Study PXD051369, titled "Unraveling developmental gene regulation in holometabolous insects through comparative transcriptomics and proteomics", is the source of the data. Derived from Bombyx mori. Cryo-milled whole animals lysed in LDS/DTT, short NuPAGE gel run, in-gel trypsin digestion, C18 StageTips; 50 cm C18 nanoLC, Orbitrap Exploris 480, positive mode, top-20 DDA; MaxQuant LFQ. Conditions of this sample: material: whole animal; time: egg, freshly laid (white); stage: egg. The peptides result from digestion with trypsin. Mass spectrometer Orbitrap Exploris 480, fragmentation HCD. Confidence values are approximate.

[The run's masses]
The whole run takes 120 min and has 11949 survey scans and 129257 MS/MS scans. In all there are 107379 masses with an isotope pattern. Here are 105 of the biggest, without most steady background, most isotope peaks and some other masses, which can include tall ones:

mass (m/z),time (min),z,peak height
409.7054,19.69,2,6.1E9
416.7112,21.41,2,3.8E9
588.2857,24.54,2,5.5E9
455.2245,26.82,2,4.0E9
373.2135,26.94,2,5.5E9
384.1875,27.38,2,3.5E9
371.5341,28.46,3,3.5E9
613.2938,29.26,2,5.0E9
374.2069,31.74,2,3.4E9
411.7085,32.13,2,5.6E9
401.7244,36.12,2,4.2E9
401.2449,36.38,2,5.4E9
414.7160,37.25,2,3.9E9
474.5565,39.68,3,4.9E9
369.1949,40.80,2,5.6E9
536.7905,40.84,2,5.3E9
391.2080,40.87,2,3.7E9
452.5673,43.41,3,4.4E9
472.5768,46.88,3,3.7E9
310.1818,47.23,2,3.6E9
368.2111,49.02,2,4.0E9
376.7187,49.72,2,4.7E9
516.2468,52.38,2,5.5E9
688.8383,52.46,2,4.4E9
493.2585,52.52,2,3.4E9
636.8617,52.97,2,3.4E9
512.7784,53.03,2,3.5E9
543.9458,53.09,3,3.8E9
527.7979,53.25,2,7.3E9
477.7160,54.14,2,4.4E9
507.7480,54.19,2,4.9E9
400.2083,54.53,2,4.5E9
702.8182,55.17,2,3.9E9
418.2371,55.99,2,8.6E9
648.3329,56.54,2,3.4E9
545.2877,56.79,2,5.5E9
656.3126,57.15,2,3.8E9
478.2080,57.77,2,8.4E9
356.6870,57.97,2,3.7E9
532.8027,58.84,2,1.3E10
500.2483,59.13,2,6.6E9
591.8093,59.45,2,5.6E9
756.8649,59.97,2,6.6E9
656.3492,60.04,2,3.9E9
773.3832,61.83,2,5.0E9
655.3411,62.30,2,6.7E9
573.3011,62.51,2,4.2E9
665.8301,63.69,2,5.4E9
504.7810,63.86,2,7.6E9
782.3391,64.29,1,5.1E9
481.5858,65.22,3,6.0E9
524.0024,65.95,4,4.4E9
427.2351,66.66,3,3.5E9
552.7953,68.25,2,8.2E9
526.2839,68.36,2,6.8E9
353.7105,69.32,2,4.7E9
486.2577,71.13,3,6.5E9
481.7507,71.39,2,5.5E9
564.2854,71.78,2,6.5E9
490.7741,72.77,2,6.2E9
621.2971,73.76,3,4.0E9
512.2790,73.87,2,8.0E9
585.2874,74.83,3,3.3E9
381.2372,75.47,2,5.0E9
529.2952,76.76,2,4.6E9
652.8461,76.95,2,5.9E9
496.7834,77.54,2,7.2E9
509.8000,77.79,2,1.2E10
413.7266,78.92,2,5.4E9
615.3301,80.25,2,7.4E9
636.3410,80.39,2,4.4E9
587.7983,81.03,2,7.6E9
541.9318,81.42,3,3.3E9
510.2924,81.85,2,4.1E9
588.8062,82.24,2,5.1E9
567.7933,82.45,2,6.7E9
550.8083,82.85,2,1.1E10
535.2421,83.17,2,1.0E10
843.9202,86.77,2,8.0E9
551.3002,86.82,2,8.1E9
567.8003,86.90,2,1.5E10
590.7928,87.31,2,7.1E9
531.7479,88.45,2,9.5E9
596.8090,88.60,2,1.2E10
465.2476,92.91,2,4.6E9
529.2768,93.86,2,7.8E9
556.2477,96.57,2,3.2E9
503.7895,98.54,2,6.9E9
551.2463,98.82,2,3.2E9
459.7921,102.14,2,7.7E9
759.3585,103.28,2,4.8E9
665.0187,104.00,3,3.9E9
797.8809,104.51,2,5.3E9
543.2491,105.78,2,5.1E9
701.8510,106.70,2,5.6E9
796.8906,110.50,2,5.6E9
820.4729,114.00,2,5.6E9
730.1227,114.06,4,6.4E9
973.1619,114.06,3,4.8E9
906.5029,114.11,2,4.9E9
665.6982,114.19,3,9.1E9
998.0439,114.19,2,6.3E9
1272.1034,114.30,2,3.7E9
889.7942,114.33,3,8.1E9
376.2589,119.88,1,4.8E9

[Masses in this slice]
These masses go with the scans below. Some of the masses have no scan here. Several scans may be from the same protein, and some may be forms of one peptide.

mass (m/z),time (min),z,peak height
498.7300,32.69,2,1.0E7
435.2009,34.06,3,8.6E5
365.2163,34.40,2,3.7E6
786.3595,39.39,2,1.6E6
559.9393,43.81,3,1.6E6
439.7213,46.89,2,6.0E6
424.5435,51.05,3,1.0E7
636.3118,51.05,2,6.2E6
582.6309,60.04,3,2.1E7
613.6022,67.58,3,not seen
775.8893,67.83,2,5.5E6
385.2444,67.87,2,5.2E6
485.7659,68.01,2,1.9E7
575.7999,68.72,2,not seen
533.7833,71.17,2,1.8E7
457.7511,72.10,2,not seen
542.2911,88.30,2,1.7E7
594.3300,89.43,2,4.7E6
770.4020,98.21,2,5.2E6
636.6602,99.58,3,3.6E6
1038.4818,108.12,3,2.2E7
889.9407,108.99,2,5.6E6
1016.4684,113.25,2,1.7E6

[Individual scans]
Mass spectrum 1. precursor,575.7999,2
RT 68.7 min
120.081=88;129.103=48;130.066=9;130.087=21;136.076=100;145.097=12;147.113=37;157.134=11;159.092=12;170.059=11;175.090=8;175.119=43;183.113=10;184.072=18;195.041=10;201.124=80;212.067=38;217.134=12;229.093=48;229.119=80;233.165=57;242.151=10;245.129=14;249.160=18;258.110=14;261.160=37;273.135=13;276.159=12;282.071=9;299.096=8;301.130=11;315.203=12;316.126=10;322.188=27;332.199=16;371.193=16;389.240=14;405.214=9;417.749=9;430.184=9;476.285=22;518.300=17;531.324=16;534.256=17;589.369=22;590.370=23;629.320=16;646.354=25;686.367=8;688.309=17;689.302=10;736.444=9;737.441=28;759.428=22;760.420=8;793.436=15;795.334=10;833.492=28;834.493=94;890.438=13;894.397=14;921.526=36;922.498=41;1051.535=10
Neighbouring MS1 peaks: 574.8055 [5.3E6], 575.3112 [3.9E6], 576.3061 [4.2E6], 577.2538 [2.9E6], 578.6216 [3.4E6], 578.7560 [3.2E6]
Peak identities: 147.113 (y1), 276.159 (y2), 389.240 (y3), 759.428 (y6), 922.498 (y7), 1051.535 (y8), 229.119 (b2), 129.103 (y1-H2O), 130.087 (y1-NH3), 629.320 (y5-NH3), 201.124 (a2), 371.193 (internal LQE), 405.214 (internal YLQ), 534.256 (internal EYLQ), 136.076 (immonium Y)
Best hit: VEYLQEIEK
Estimated probability: 0.85
From: leucine--tRNA ligase (A0A8R2M102)

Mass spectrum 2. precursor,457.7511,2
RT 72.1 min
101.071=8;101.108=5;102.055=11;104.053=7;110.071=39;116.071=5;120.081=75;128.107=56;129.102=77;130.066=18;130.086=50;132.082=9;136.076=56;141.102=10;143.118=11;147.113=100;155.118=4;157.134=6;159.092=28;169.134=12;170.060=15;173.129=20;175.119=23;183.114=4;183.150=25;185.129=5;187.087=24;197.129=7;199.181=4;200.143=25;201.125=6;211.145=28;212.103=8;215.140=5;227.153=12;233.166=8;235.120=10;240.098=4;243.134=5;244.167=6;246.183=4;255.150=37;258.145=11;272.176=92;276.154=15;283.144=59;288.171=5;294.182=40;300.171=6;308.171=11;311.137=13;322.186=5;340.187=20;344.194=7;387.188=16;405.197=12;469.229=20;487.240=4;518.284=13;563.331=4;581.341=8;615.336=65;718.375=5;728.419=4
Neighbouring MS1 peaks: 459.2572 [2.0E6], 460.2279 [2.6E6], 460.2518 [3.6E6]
Peak identities: 147.113 (y1), 276.154 (y2), 405.197 (y3), 518.284 (y4), 615.336 (y5), 308.171 (y5^2), 728.419 (y6), 300.171 (b2), 129.102 (y1-H2O), 130.086 (y1-NH3), 258.145 (y2-H2O), 387.188 (y3-H2O), 272.176 (a2), 340.187 (internal PLE), 469.229 (internal PLEE), 101.108 (immonium K), 102.055 (immonium E), 159.092 (immonium W)
Best hit: WIPLEEK
Estimated probability: 0.99
From: Putative inorganic phosphate cotransporter (A0A8R1WJU3)

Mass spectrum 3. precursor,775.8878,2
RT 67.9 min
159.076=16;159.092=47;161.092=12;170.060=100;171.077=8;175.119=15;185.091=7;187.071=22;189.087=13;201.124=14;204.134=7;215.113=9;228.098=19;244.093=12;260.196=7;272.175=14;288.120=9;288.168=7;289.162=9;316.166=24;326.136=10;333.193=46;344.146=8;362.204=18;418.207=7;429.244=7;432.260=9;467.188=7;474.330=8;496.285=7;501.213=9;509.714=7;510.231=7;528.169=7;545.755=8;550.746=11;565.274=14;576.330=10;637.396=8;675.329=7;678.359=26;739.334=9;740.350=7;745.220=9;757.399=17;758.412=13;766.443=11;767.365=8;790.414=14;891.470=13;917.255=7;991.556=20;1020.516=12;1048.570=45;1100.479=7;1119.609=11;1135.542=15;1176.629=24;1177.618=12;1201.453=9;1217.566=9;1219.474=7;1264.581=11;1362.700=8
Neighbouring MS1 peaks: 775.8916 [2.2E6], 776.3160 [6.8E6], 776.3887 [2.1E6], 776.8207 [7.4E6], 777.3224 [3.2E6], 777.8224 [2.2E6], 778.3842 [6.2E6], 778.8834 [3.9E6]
Peak identities: 260.196 (y2), 474.330 (y4), 637.396 (y5), 766.443 (y6), 991.556 (y8), 496.285 (y8^2), 1048.570 (y9), 1119.609 (y10), 1176.629 (y11), 1362.700 (y13), 189.087 (b2), 171.077 (b2-H2O), 228.098 (b3-H2O), 161.092 (a2), 244.093 (internal GEG), 288.120 (internal TGE)
Best hit: STGEGAGPQEYTLIK
Estimated probability: 0.99
From: leucine--tRNA ligase (A0A8R2M102)

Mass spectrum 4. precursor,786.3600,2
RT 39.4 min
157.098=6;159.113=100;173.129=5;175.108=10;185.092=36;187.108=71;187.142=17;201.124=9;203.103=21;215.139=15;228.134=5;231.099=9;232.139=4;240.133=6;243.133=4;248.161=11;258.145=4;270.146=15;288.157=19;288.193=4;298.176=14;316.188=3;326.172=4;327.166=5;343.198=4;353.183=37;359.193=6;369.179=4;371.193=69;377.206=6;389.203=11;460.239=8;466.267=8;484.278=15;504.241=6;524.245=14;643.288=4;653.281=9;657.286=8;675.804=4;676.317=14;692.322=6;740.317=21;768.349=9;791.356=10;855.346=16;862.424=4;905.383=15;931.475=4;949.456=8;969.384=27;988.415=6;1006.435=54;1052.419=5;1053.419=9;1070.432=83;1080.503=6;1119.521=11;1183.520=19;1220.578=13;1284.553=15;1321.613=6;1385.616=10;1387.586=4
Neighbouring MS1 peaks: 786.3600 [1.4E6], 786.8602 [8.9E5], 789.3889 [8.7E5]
Peak identities: 248.161 (y2), 377.206 (y3), 524.245 (y4), 653.281 (y5), 740.317 (y6), 855.346 (y7), 969.384 (y8), 1070.432 (y9), 1183.520 (y10), 1284.553 (y11), 1385.616 (y12), 187.108 (b2), 288.157 (b3), 389.203 (b4), 359.193 (y3-H2O), 460.239 (y4-CH4SO), 676.317 (y6-CH4SO), 905.383 (y8-CH4SO), 1006.435 (y9-CH4SO), 1052.419 (y9-H2O), 1053.419 (y9-NH3), 1119.521 (y10-CH4SO), 1321.613 (y12-CH4SO), 270.146 (b3-H2O), 371.193 (b4-H2O), 484.278 (b5-H2O), 159.113 (a2), 173.129 (internal VT-CO), 175.108 (internal TT-CO), 185.092 (internal TT-H2O), 201.124 (internal VT), 203.103 (internal TT), 215.139 (internal TI), 231.099 (internal ET), 298.176 (internal TTI-H2O), 316.188 (internal TTI)
Best hit: SVTTITNDSEM[+15.9949]ETK
Estimated probability: 0.99
From: Lipocalin/cytosolic fatty-acid binding domain-containing protein (A0A8R1WQ37)

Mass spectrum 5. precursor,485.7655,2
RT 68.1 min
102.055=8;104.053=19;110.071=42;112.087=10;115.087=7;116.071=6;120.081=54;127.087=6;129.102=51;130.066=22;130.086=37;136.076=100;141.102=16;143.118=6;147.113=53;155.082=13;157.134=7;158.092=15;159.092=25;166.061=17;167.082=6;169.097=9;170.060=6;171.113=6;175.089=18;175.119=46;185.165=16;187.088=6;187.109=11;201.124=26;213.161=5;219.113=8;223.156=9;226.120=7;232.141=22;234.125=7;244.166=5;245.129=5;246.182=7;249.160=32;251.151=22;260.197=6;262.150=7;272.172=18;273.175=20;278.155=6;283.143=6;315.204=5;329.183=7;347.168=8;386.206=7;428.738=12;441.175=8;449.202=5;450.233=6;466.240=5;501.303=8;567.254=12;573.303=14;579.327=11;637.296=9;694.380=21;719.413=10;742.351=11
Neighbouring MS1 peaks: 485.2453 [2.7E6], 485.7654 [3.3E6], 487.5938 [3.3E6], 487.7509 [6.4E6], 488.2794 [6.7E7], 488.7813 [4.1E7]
Peak identities: 147.113 (y1), 246.182 (y2), 694.380 (y6), 129.102 (y1-H2O), 130.086 (y1-NH3), 249.160 (a2), 449.202 (internal AFET), 102.055 (immonium E), 120.081 (immonium F), 136.076 (immonium Y)
Best hit: YIAFETVK
Estimated probability: 0.90
From: leucine--tRNA ligase (A0A8R2M102)

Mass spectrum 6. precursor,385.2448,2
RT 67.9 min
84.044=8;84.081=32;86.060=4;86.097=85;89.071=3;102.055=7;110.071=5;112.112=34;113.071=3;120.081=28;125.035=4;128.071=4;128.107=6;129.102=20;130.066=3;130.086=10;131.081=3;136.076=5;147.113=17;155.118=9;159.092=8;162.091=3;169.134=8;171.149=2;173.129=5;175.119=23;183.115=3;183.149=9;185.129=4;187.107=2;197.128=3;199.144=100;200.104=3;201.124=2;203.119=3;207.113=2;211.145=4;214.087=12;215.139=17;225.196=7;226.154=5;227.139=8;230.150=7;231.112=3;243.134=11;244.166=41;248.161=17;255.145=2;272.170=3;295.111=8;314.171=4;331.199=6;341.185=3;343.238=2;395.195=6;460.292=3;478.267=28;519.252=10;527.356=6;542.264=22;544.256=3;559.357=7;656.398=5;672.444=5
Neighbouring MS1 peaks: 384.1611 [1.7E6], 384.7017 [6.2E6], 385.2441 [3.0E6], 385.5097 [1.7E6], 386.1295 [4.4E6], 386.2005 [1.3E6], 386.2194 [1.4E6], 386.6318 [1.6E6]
Peak identities: 147.113 (y1), 244.166 (y2), 343.238 (y3), 527.356 (y5), 656.398 (y6), 243.134 (b2), 129.102 (y1-H2O), 130.086 (y1-NH3), 226.154 (y2-H2O), 227.139 (y2-NH3), 215.139 (a2), 314.171 (internal ELA), 84.044 (immonium E-H2O), 84.081 (immonium K-NH3), 86.097 (immonium L/I), 102.055 (immonium E)
Best hit: LELAVPK
Estimated probability: 0.95
From: Ribosomal RNA-processing protein 43 (A0A8R2ALX0)

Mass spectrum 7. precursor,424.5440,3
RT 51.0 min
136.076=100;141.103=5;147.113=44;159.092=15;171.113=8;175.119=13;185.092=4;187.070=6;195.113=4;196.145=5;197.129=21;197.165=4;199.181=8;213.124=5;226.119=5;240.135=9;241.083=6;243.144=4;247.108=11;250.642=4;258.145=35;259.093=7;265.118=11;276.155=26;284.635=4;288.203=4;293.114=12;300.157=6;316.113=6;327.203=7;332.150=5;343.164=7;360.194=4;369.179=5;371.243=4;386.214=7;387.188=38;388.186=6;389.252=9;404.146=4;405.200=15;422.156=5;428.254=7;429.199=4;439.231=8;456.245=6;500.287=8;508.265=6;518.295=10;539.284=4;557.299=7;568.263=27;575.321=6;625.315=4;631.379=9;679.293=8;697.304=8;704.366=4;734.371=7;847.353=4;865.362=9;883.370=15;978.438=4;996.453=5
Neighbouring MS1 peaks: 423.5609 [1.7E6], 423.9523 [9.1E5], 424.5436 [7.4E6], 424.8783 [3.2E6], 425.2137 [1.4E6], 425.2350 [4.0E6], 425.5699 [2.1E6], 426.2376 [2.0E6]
Peak identities: 147.113 (y1), 276.155 (y2), 405.200 (y3), 568.263 (y4), 284.635 (y4^2), 697.304 (y5), 883.370 (y7), 389.252 (b3), 575.321 (b5), 704.366 (b6), 258.145 (y2-H2O), 387.188 (y3-H2O), 679.293 (y5-H2O), 865.362 (y7-H2O), 371.243 (b3-H2O), 171.113 (internal LG), 187.070 (internal GE), 241.083 (internal EE-H2O), 259.093 (internal EE), 265.118 (internal EY-CO), 293.114 (internal EY), 300.157 (internal LGE), 316.113 (internal GEE), 404.146 (internal EEY-H2O), 422.156 (internal EEY), 428.254 (internal KLGE), 429.199 (internal LGEE), 136.076 (immonium Y)
Best hit: FKLGEEYEEK
Estimated probability: 0.99
From: Lipocalin/cytosolic fatty-acid binding domain-containing protein (A0A8R1WQ37)

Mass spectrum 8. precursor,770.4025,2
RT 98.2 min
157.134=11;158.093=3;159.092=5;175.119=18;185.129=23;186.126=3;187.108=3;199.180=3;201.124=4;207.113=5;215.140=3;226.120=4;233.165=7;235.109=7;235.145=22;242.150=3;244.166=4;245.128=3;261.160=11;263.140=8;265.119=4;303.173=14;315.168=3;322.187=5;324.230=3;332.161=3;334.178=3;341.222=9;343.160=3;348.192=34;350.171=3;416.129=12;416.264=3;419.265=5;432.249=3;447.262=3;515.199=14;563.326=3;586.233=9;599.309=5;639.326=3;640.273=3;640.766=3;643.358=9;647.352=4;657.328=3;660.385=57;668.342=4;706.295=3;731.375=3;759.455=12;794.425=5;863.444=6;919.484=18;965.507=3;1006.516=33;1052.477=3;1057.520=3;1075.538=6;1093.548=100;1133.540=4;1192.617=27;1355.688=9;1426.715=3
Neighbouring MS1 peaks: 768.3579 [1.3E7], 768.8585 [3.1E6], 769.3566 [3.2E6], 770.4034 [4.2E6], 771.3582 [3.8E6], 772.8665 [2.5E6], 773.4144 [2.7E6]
Peak identities: 175.119 (y1), 416.264 (y3), 563.326 (y4), 660.385 (y5), 759.455 (y6), 919.484 (y7), 1006.516 (y8), 1093.548 (y9), 1192.617 (y10), 1355.688 (y11), 1426.715 (y12), 185.129 (b2), 348.192 (b3), 447.262 (b4), 158.093 (y1-NH3), 643.358 (y5-NH3), 1075.538 (y9-H2O), 157.134 (a2), 419.265 (a4), 187.108 (internal VS), 207.113 (internal AY-CO), 233.165 (internal FL-CO), 235.109 (internal AY), 235.145 (internal YV-CO), 242.150 (internal LQ), 245.128 (internal PF), 261.160 (internal FL), 263.140 (internal YV), 332.161 (internal YVS-H2O), 334.178 (internal AYV), 350.171 (internal YVS)
Best hit: LAYVSSC[+57.0215]VPFLQR
Estimated probability: 0.99
From: PPPDE domain-containing protein (A0A8R2HR61)

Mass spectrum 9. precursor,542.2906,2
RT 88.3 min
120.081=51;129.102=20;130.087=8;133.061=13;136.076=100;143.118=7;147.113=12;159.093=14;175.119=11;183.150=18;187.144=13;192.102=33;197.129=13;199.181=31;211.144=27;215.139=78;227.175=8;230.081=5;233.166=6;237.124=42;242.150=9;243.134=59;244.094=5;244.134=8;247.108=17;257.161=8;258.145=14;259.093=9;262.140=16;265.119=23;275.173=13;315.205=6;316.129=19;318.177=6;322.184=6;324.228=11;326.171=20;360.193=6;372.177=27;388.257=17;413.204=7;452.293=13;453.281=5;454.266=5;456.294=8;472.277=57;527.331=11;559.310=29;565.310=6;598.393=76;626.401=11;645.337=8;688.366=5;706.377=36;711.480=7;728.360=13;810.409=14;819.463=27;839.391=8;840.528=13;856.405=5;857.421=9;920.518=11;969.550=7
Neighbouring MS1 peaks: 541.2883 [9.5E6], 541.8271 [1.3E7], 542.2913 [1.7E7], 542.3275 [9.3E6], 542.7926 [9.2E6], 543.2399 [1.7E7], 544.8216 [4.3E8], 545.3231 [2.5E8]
Peak identities: 147.113 (y1), 262.140 (y2), 472.277 (y4), 559.310 (y5), 706.377 (y6), 819.463 (y7), 920.518 (y8), 265.119 (b2), 129.102 (y1-H2O), 130.087 (y1-NH3), 454.266 (y4-H2O), 688.366 (y6-H2O), 247.108 (b2-H2O), 360.193 (b3-H2O), 237.124 (a2), 326.171 (internal PLD), 413.204 (internal SPLD), 120.081 (immonium F), 136.076 (immonium Y)
Best hit: YTIFSPLDK
Estimated probability: 0.99
From: leucine--tRNA ligase (A0A8R2M102)

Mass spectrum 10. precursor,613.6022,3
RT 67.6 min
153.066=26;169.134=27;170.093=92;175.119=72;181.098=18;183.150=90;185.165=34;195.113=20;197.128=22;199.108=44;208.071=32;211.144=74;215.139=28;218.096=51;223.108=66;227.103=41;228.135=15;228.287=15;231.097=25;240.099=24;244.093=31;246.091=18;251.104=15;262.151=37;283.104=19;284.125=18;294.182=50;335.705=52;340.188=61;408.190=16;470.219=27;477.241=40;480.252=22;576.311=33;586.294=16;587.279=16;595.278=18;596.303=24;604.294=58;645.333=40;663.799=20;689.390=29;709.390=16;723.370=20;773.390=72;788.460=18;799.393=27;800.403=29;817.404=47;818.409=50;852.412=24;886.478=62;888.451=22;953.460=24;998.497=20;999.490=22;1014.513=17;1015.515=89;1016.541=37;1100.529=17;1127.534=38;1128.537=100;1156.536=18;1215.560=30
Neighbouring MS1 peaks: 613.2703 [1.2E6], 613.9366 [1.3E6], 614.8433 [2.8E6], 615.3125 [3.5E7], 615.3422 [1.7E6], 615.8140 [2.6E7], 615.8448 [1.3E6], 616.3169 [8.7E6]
Peak identities: 294.182 (y2), 480.252 (y4), 595.278 (y5), 723.370 (y6), 852.412 (y7), 953.460 (y8), 1100.529 (y9), 1215.560 (y10), 246.091 (b2), 663.799 (y11-NH3^2), 218.096 (a2)
Best hit: NMSYQDFTEKDGEFK
Estimated probability: 0.90
From: leucine--tRNA ligase (A0A8R2M102)

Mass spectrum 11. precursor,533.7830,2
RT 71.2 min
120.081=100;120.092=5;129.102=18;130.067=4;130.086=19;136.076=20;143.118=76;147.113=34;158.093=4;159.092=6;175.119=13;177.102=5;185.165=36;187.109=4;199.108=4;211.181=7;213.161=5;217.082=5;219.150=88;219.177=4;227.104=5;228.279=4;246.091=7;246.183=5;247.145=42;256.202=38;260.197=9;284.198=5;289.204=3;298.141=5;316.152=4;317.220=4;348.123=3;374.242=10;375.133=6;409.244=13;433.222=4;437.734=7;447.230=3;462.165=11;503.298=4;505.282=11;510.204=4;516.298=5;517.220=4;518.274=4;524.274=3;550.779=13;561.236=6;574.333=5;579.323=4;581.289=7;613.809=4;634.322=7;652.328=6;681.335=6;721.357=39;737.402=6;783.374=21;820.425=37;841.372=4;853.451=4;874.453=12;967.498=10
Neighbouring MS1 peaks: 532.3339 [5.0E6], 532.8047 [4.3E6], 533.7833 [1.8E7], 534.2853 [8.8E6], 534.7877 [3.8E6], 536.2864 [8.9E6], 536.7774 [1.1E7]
Peak identities: 147.113 (y1), 260.197 (y2), 374.242 (y3), 505.282 (y4), 634.322 (y5), 721.357 (y6), 820.425 (y7), 967.498 (y8), 247.145 (b2), 129.102 (y1-H2O), 130.086 (y1-NH3), 219.150 (a2), 187.109 (internal VS), 217.082 (internal SE), 246.091 (internal MN), 298.141 (internal VSE-H2O), 316.152 (internal VSE), 348.123 (internal SEM), 375.133 (internal EMN), 462.165 (internal SEMN), 120.081 (immonium F)
Best hit: VFVSEMNIK
Estimated probability: 0.99
From: leucine--tRNA ligase (A0A8R2M102)

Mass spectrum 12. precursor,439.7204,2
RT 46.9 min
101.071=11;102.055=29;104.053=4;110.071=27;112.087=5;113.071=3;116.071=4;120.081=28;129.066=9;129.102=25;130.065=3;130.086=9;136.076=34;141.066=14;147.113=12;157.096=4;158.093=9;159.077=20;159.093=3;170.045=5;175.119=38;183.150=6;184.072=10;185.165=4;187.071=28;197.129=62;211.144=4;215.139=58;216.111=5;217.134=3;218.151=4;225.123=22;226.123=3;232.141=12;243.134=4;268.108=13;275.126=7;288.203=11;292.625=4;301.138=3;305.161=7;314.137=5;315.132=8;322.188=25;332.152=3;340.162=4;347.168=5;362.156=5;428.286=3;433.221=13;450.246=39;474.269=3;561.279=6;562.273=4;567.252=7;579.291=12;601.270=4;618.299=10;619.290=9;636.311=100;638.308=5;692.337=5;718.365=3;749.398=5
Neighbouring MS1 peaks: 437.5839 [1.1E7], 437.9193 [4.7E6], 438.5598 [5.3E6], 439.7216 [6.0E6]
Peak identities: 175.119 (y1), 322.188 (y2), 450.246 (y3), 579.291 (y4), 636.311 (y5), 749.398 (y6), 243.134 (b2), 158.093 (y1-NH3), 305.161 (y2-NH3), 433.221 (y3-NH3), 561.279 (y4-H2O), 618.299 (y5-H2O), 619.290 (y5-NH3), 225.123 (b2-H2O), 102.055 (a1), 215.139 (a2), 159.077 (internal GE-CO), 187.071 (internal GE), 315.132 (internal GEQ), 101.071 (immonium Q), 112.087 (immonium R-NH3), 120.081 (immonium F)
Best hit: ELGEQFR
Estimated probability: 0.98
From: PPPDE domain-containing protein (A0A8R2HR61)

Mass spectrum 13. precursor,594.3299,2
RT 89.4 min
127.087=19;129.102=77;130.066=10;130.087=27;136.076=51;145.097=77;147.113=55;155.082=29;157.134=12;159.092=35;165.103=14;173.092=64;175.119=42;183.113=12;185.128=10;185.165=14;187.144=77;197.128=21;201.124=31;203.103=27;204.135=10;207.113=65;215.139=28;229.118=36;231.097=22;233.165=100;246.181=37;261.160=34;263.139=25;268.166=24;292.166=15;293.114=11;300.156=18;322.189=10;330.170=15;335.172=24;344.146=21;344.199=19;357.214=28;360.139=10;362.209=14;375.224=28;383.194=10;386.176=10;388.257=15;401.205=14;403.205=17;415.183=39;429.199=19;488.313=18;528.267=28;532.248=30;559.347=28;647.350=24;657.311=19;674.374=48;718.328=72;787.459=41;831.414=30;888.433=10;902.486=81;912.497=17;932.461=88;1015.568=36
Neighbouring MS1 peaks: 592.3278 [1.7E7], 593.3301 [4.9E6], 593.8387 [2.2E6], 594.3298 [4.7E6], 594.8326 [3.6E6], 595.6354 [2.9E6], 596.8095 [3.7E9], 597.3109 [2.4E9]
Peak identities: 147.113 (y1), 246.181 (y2), 375.224 (y3), 488.313 (y4), 559.347 (y5), 674.374 (y6), 787.459 (y7), 902.486 (y8), 1015.568 (y9), 173.092 (b2), 401.205 (b4), 129.102 (y1-H2O), 130.087 (y1-NH3), 357.214 (y3-H2O), 155.082 (b2-H2O), 268.166 (b3-H2O), 383.194 (b4-H2O), 145.097 (a2), 300.156 (internal LDA), 330.170 (internal TLD), 344.146 (internal DLD), 415.183 (internal DLDA), 429.199 (internal DAIE)
Best hit: ATLDLDAIEVK
Estimated probability: 0.99
From: leucine--tRNA ligase (A0A8R2M102)

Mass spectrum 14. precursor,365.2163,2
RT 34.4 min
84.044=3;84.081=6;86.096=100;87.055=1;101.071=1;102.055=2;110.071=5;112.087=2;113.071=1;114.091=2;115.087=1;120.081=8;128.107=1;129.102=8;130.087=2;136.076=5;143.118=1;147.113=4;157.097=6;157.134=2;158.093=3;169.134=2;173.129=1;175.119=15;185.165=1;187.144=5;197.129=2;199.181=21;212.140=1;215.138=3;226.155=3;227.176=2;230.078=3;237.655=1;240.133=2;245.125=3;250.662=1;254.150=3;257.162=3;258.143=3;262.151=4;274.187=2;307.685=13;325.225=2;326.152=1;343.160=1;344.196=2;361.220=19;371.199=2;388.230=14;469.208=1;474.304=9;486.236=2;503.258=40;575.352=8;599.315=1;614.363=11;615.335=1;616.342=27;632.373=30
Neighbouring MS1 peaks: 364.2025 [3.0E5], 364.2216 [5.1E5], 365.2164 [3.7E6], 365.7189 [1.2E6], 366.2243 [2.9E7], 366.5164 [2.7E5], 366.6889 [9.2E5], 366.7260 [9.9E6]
Peak identities: 175.119 (y1), 262.151 (y2), 503.258 (y5), 616.342 (y6), 227.176 (b2), 158.093 (y1-NH3), 245.125 (y2-NH3), 486.236 (y5-NH3), 599.315 (y6-NH3), 199.181 (a2), 240.133 (internal ISG-H2O), 258.143 (internal ISG), 86.096 (immonium L/I), 112.087 (immonium R-NH3)
Best hit: LISGPSR
Estimated probability: 0.25
Close rivals: LLAGAER - 0.10
From: Serine/threonine-protein phosphatase (A0A8R2DL42), if the peptide is right

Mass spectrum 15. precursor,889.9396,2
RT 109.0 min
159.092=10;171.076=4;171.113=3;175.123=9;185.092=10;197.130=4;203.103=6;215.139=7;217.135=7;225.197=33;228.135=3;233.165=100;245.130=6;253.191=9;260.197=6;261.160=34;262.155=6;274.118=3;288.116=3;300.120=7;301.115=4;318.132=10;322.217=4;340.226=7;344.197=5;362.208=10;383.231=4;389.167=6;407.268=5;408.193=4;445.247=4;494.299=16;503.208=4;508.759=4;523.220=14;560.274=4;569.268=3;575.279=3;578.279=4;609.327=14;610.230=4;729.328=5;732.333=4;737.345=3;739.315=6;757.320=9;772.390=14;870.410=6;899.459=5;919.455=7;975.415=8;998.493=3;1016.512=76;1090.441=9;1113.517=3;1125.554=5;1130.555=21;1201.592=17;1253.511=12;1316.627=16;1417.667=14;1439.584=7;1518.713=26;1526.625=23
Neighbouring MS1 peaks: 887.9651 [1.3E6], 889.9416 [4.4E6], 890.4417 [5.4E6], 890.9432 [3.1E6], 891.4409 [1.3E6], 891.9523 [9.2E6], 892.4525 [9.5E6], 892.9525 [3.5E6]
Peak identities: 260.197 (y2), 407.268 (y3), 494.299 (y4), 609.327 (y5), 772.390 (y6), 919.455 (y7), 1016.512 (y8), 508.759 (y8^2), 1130.555 (y9), 1201.592 (y10), 1316.627 (y11), 1417.667 (y12), 1518.713 (y13), 261.160 (b2), 362.208 (b3), 578.279 (b5), 998.493 (y8-H2O), 344.197 (b3-H2O), 445.247 (b4-H2O), 560.274 (b5-H2O), 233.165 (a2), 185.092 (internal TT-H2O), 197.130 (internal IT-H2O), 203.103 (internal TT), 215.139 (internal IT), 217.135 (internal PF-CO), 245.130 (internal PF), 300.120 (internal TTD-H2O), 301.115 (internal DAN), 318.132 (internal TTD), 389.167 (internal TTDA), 408.193 (internal PFY), 523.220 (internal PFYD), 757.320 (internal PFYDSF)
Best hit: FITTDANPFYDSFIK
Estimated probability: 0.99
From: leucine--tRNA ligase (A0A8R2M102)

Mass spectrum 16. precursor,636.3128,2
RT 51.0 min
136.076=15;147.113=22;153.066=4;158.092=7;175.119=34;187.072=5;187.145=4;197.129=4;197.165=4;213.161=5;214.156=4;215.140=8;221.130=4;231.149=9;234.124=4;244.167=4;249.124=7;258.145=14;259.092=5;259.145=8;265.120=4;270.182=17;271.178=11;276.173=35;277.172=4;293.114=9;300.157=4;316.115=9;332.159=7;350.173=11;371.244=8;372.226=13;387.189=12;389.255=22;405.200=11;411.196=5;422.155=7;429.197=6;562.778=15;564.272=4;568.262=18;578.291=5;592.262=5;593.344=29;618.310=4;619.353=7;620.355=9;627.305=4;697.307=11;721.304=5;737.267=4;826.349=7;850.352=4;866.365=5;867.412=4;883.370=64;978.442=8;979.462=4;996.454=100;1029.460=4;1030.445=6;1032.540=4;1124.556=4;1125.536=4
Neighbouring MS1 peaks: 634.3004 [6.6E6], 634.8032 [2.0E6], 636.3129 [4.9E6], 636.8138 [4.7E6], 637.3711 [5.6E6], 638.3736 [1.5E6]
Same neutral mass as scan 7, in a different charge state and at about the same time. Shared peaks include that scan's b3, y1, y3, y4, y5 and y7.
Peak identities: 147.113 (y1), 405.200 (y3), 568.262 (y4), 697.307 (y5), 826.349 (y6), 883.370 (y7), 1124.556 (y9), 562.778 (y9^2), 276.173 (b2), 389.255 (b3), 996.454 (b8), 258.145 (y2-H2O), 387.189 (y3-H2O), 259.145 (b2-NH3), 371.244 (b3-H2O), 372.226 (b3-NH3), 627.305 (precursor-H2O^2), 187.072 (internal GE), 259.092 (internal EE), 265.120 (internal EY-CO), 293.114 (internal EY), 300.157 (internal LGE), 316.115 (internal GEE), 422.155 (internal EEY), 429.197 (internal LGEE), 136.076 (immonium Y)
Best hit: FKLGEEYEEK
Estimated probability: 0.99
From: Lipocalin/cytosolic fatty-acid binding domain-containing protein (A0A8R1WQ37)

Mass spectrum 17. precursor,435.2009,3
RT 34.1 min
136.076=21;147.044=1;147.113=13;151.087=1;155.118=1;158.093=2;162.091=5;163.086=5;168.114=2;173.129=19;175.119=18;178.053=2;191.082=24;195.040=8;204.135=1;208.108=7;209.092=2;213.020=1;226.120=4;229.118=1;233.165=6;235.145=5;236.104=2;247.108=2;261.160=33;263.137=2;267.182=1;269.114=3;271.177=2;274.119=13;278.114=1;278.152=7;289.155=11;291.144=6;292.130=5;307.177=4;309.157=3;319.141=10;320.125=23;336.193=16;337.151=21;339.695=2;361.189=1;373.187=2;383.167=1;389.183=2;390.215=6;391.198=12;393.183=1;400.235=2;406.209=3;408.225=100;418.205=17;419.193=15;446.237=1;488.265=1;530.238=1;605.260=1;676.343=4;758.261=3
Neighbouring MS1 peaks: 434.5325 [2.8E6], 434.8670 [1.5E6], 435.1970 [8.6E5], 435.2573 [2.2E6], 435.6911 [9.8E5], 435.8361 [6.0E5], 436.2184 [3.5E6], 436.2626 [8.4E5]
Peak identities: -
Best hit: unassigned

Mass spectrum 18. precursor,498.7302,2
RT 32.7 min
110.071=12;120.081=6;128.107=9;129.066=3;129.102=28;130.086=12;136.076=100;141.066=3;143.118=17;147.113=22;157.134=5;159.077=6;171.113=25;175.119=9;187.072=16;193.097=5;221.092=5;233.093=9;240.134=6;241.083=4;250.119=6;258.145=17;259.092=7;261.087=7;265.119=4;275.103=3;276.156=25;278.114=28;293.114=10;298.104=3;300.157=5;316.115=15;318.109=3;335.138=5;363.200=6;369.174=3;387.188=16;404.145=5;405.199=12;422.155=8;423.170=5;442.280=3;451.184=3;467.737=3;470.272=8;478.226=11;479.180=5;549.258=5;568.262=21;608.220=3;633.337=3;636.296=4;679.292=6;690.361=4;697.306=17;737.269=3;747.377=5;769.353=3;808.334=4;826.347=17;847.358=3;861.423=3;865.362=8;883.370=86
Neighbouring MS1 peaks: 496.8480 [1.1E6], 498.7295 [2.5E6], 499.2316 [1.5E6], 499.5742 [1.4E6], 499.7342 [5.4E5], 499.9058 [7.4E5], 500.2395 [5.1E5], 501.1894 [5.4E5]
Relative to scan 7, this peptide measures about 275.16 Da lighter. Shared peaks include scan 7's y1, y2, y3, y4, y5 and y7. Moved by the same mass: scan 7's b5 to 300.157 (b3 here).
Peak identities: 147.113 (y1), 276.156 (y2), 405.199 (y3), 568.262 (y4), 697.306 (y5), 826.347 (y6), 883.370 (y7), 171.113 (b2), 300.157 (b3), 129.102 (y1-H2O), 130.086 (y1-NH3), 258.145 (y2-H2O), 387.188 (y3-H2O), 679.292 (y5-H2O), 808.334 (y6-H2O), 865.362 (y7-H2O), 143.118 (a2), 159.077 (internal GE-CO), 187.072 (internal GE), 241.083 (internal EE-H2O), 259.092 (internal EE), 265.119 (internal EY-CO), 275.103 (internal EY-H2O), 293.114 (internal EY), 298.104 (internal GEE-H2O), 316.115 (internal GEE), 404.145 (internal EEY-H2O), 422.155 (internal EEY), 479.180 (internal GEEY), 136.076 (immonium Y)
Best hit: LGEEYEEK
Estimated probability: 0.99
From: Lipocalin/cytosolic fatty-acid binding domain-containing protein (A0A8R1WQ37)

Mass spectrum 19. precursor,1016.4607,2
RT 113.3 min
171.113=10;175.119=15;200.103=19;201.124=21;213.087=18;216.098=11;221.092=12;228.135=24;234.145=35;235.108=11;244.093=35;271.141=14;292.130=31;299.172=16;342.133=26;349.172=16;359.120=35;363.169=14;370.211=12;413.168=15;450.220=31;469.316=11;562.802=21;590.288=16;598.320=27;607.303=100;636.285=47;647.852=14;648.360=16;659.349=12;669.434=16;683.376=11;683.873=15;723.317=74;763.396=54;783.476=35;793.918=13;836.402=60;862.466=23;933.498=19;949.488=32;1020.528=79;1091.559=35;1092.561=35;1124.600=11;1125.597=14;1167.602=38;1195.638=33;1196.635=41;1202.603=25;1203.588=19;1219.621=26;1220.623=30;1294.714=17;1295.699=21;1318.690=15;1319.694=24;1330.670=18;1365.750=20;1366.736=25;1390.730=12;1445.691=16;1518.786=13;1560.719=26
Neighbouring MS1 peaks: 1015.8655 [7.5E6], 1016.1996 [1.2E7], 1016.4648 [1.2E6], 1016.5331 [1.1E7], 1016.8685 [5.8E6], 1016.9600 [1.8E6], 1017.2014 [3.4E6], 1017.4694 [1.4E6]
Peak identities: 175.119 (y1), 607.303 (y5), 763.396 (y7), 862.466 (y8), 933.498 (y9), 1020.528 (y10), 1167.602 (y11), 1330.670 (y12), 1445.691 (y13), 1560.719 (y14), 244.093 (b2), 359.120 (b3), 216.098 (a2), 228.135 (internal AVG)
Best hit: NEDIDDYFSAVGVPFMGR
Estimated probability: 0.99
From: Lipocalin/cytosolic fatty-acid binding domain-containing protein (A0A8R1WQ37)

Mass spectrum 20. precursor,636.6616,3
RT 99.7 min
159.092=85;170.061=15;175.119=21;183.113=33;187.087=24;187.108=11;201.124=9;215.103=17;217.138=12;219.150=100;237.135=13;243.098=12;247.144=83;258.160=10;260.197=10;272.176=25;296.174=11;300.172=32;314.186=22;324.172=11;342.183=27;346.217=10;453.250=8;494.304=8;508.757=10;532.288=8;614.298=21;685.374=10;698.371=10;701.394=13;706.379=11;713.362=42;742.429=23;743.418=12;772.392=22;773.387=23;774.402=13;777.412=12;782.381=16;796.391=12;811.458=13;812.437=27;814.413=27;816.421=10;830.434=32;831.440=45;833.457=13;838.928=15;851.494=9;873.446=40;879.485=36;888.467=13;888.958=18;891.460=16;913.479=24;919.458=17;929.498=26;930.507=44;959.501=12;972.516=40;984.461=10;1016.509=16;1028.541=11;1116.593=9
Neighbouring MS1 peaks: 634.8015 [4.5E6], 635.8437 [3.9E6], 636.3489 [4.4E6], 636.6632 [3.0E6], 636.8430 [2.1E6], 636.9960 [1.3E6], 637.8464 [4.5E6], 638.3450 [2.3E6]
Peak identities: 260.197 (y2), 494.304 (y4), 772.392 (y6), 919.458 (y7), 1016.509 (y8), 508.757 (y8^2), 296.174 (b5^2), 706.379 (b6), 777.412 (b7), 891.460 (b8), 258.160 (b2-H2O), 873.446 (b8-H2O)
Best hit: KFITTDANPFYDSFIK as its M+1 isotope
Estimated probability: 0.90
From: leucine--tRNA ligase (A0A8R2M102)

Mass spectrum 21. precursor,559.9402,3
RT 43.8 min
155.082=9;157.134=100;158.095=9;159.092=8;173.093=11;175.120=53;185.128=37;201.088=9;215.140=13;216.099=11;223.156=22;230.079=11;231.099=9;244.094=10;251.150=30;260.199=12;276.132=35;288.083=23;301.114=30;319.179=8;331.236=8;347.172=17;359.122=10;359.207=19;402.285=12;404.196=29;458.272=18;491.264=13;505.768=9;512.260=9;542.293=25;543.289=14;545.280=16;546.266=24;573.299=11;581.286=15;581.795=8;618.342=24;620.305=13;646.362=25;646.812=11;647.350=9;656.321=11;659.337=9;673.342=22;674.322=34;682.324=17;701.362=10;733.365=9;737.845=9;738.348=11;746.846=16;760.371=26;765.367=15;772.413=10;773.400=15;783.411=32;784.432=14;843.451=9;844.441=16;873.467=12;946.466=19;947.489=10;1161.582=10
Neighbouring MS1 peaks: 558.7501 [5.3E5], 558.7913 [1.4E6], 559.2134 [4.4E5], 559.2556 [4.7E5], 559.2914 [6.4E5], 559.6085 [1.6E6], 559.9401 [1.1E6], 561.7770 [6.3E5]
Peak identities: 402.285 (y3), 646.362 (y5), 783.411 (y6), 946.466 (y7), 1161.582 (y9), 581.286 (y9^2), 646.812 (y10^2), 682.324 (y11^2), 746.846 (y12^2), 185.128 (b2), 737.845 (y12-H2O^2), 157.134 (a2), 738.348 (y12-H2O^2+i)
Best hit: ALEAMNTYHDEVRK as its M+1 isotope
Estimated probability: 0.99
From: leucine--tRNA ligase (A0A8R2M102)

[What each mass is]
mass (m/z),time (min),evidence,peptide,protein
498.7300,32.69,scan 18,LGEEYEEK,Lipocalin/cytosolic fatty-acid binding domain-containing protein (A0A8R1WQ37)
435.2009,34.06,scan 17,unlabelled,-
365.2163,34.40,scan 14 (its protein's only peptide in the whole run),LISGPSR (only a guess),"Serine/threonine-protein phosphatase (A0A8R2DL42), if the peptide is right (rests on one peptide)"
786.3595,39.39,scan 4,SVTTITNDSEM[+15.9949]ETK,Lipocalin/cytosolic fatty-acid binding domain-containing protein (A0A8R1WQ37)
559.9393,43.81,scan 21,ALEAMNTYHDEVRK as its M+1 isotope,leucine--tRNA ligase (A0A8R2M102)
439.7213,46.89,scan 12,ELGEQFR,PPPDE domain-containing protein (A0A8R2HR61)
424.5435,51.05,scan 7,FKLGEEYEEK,Lipocalin/cytosolic fatty-acid binding domain-containing protein (A0A8R1WQ37)
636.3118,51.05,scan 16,FKLGEEYEEK,Lipocalin/cytosolic fatty-acid binding domain-containing protein (A0A8R1WQ37)
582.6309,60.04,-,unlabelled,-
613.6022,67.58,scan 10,NMSYQDFTEKDGEFK,leucine--tRNA ligase (A0A8R2M102)
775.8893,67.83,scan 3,STGEGAGPQEYTLIK,leucine--tRNA ligase (A0A8R2M102)
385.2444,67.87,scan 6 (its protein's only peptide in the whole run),LELAVPK,Ribosomal RNA-processing protein 43 (A0A8R2ALX0) (rests on one peptide)
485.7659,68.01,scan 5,YIAFETVK,leucine--tRNA ligase (A0A8R2M102)
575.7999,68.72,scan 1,VEYLQEIEK,leucine--tRNA ligase (A0A8R2M102)
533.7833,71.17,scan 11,VFVSEMNIK,leucine--tRNA ligase (A0A8R2M102)
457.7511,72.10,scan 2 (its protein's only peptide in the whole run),WIPLEEK,Putative inorganic phosphate cotransporter (A0A8R1WJU3) (rests on one peptide)
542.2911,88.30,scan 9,YTIFSPLDK,leucine--tRNA ligase (A0A8R2M102)
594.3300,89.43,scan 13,ATLDLDAIEVK,leucine--tRNA ligase (A0A8R2M102)
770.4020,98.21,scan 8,LAYVSSC[+57.0215]VPFLQR,PPPDE domain-containing protein (A0A8R2HR61)
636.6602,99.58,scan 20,KFITTDANPFYDSFIK as its M+1 isotope,leucine--tRNA ligase (A0A8R2M102)
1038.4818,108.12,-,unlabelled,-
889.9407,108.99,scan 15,FITTDANPFYDSFIK,leucine--tRNA ligase (A0A8R2M102)
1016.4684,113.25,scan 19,NEDIDDYFSAVGVPFMGR,Lipocalin/cytosolic fatty-acid binding domain-containing protein (A0A8R1WQ37)

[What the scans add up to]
- Scans 1, 3, 5, 9, 10, 11, 13, 15, 20 and 21: 10 peptides of leucine--tRNA ligase (A0A8R2M102). These scans cover residues 11-19, 199-214, 232-240, 249-263, 308-315, 328-342, 541-554, 791-799 and 1024-1034 of its 1174 residues.
- Scans 4, 7, 16, 18 and 19: 4 peptides of Lipocalin/cytosolic fatty-acid binding domain-containing protein (A0A8R1WQ37). These scans cover residues 13-30, 64-73 and 81-94 of its 136 residues.
- Scans 8 and 12: 2 peptides of PPPDE domain-containing protein (A0A8R2HR61). These scans cover residues 148-154 and 217-229 of its 258 residues.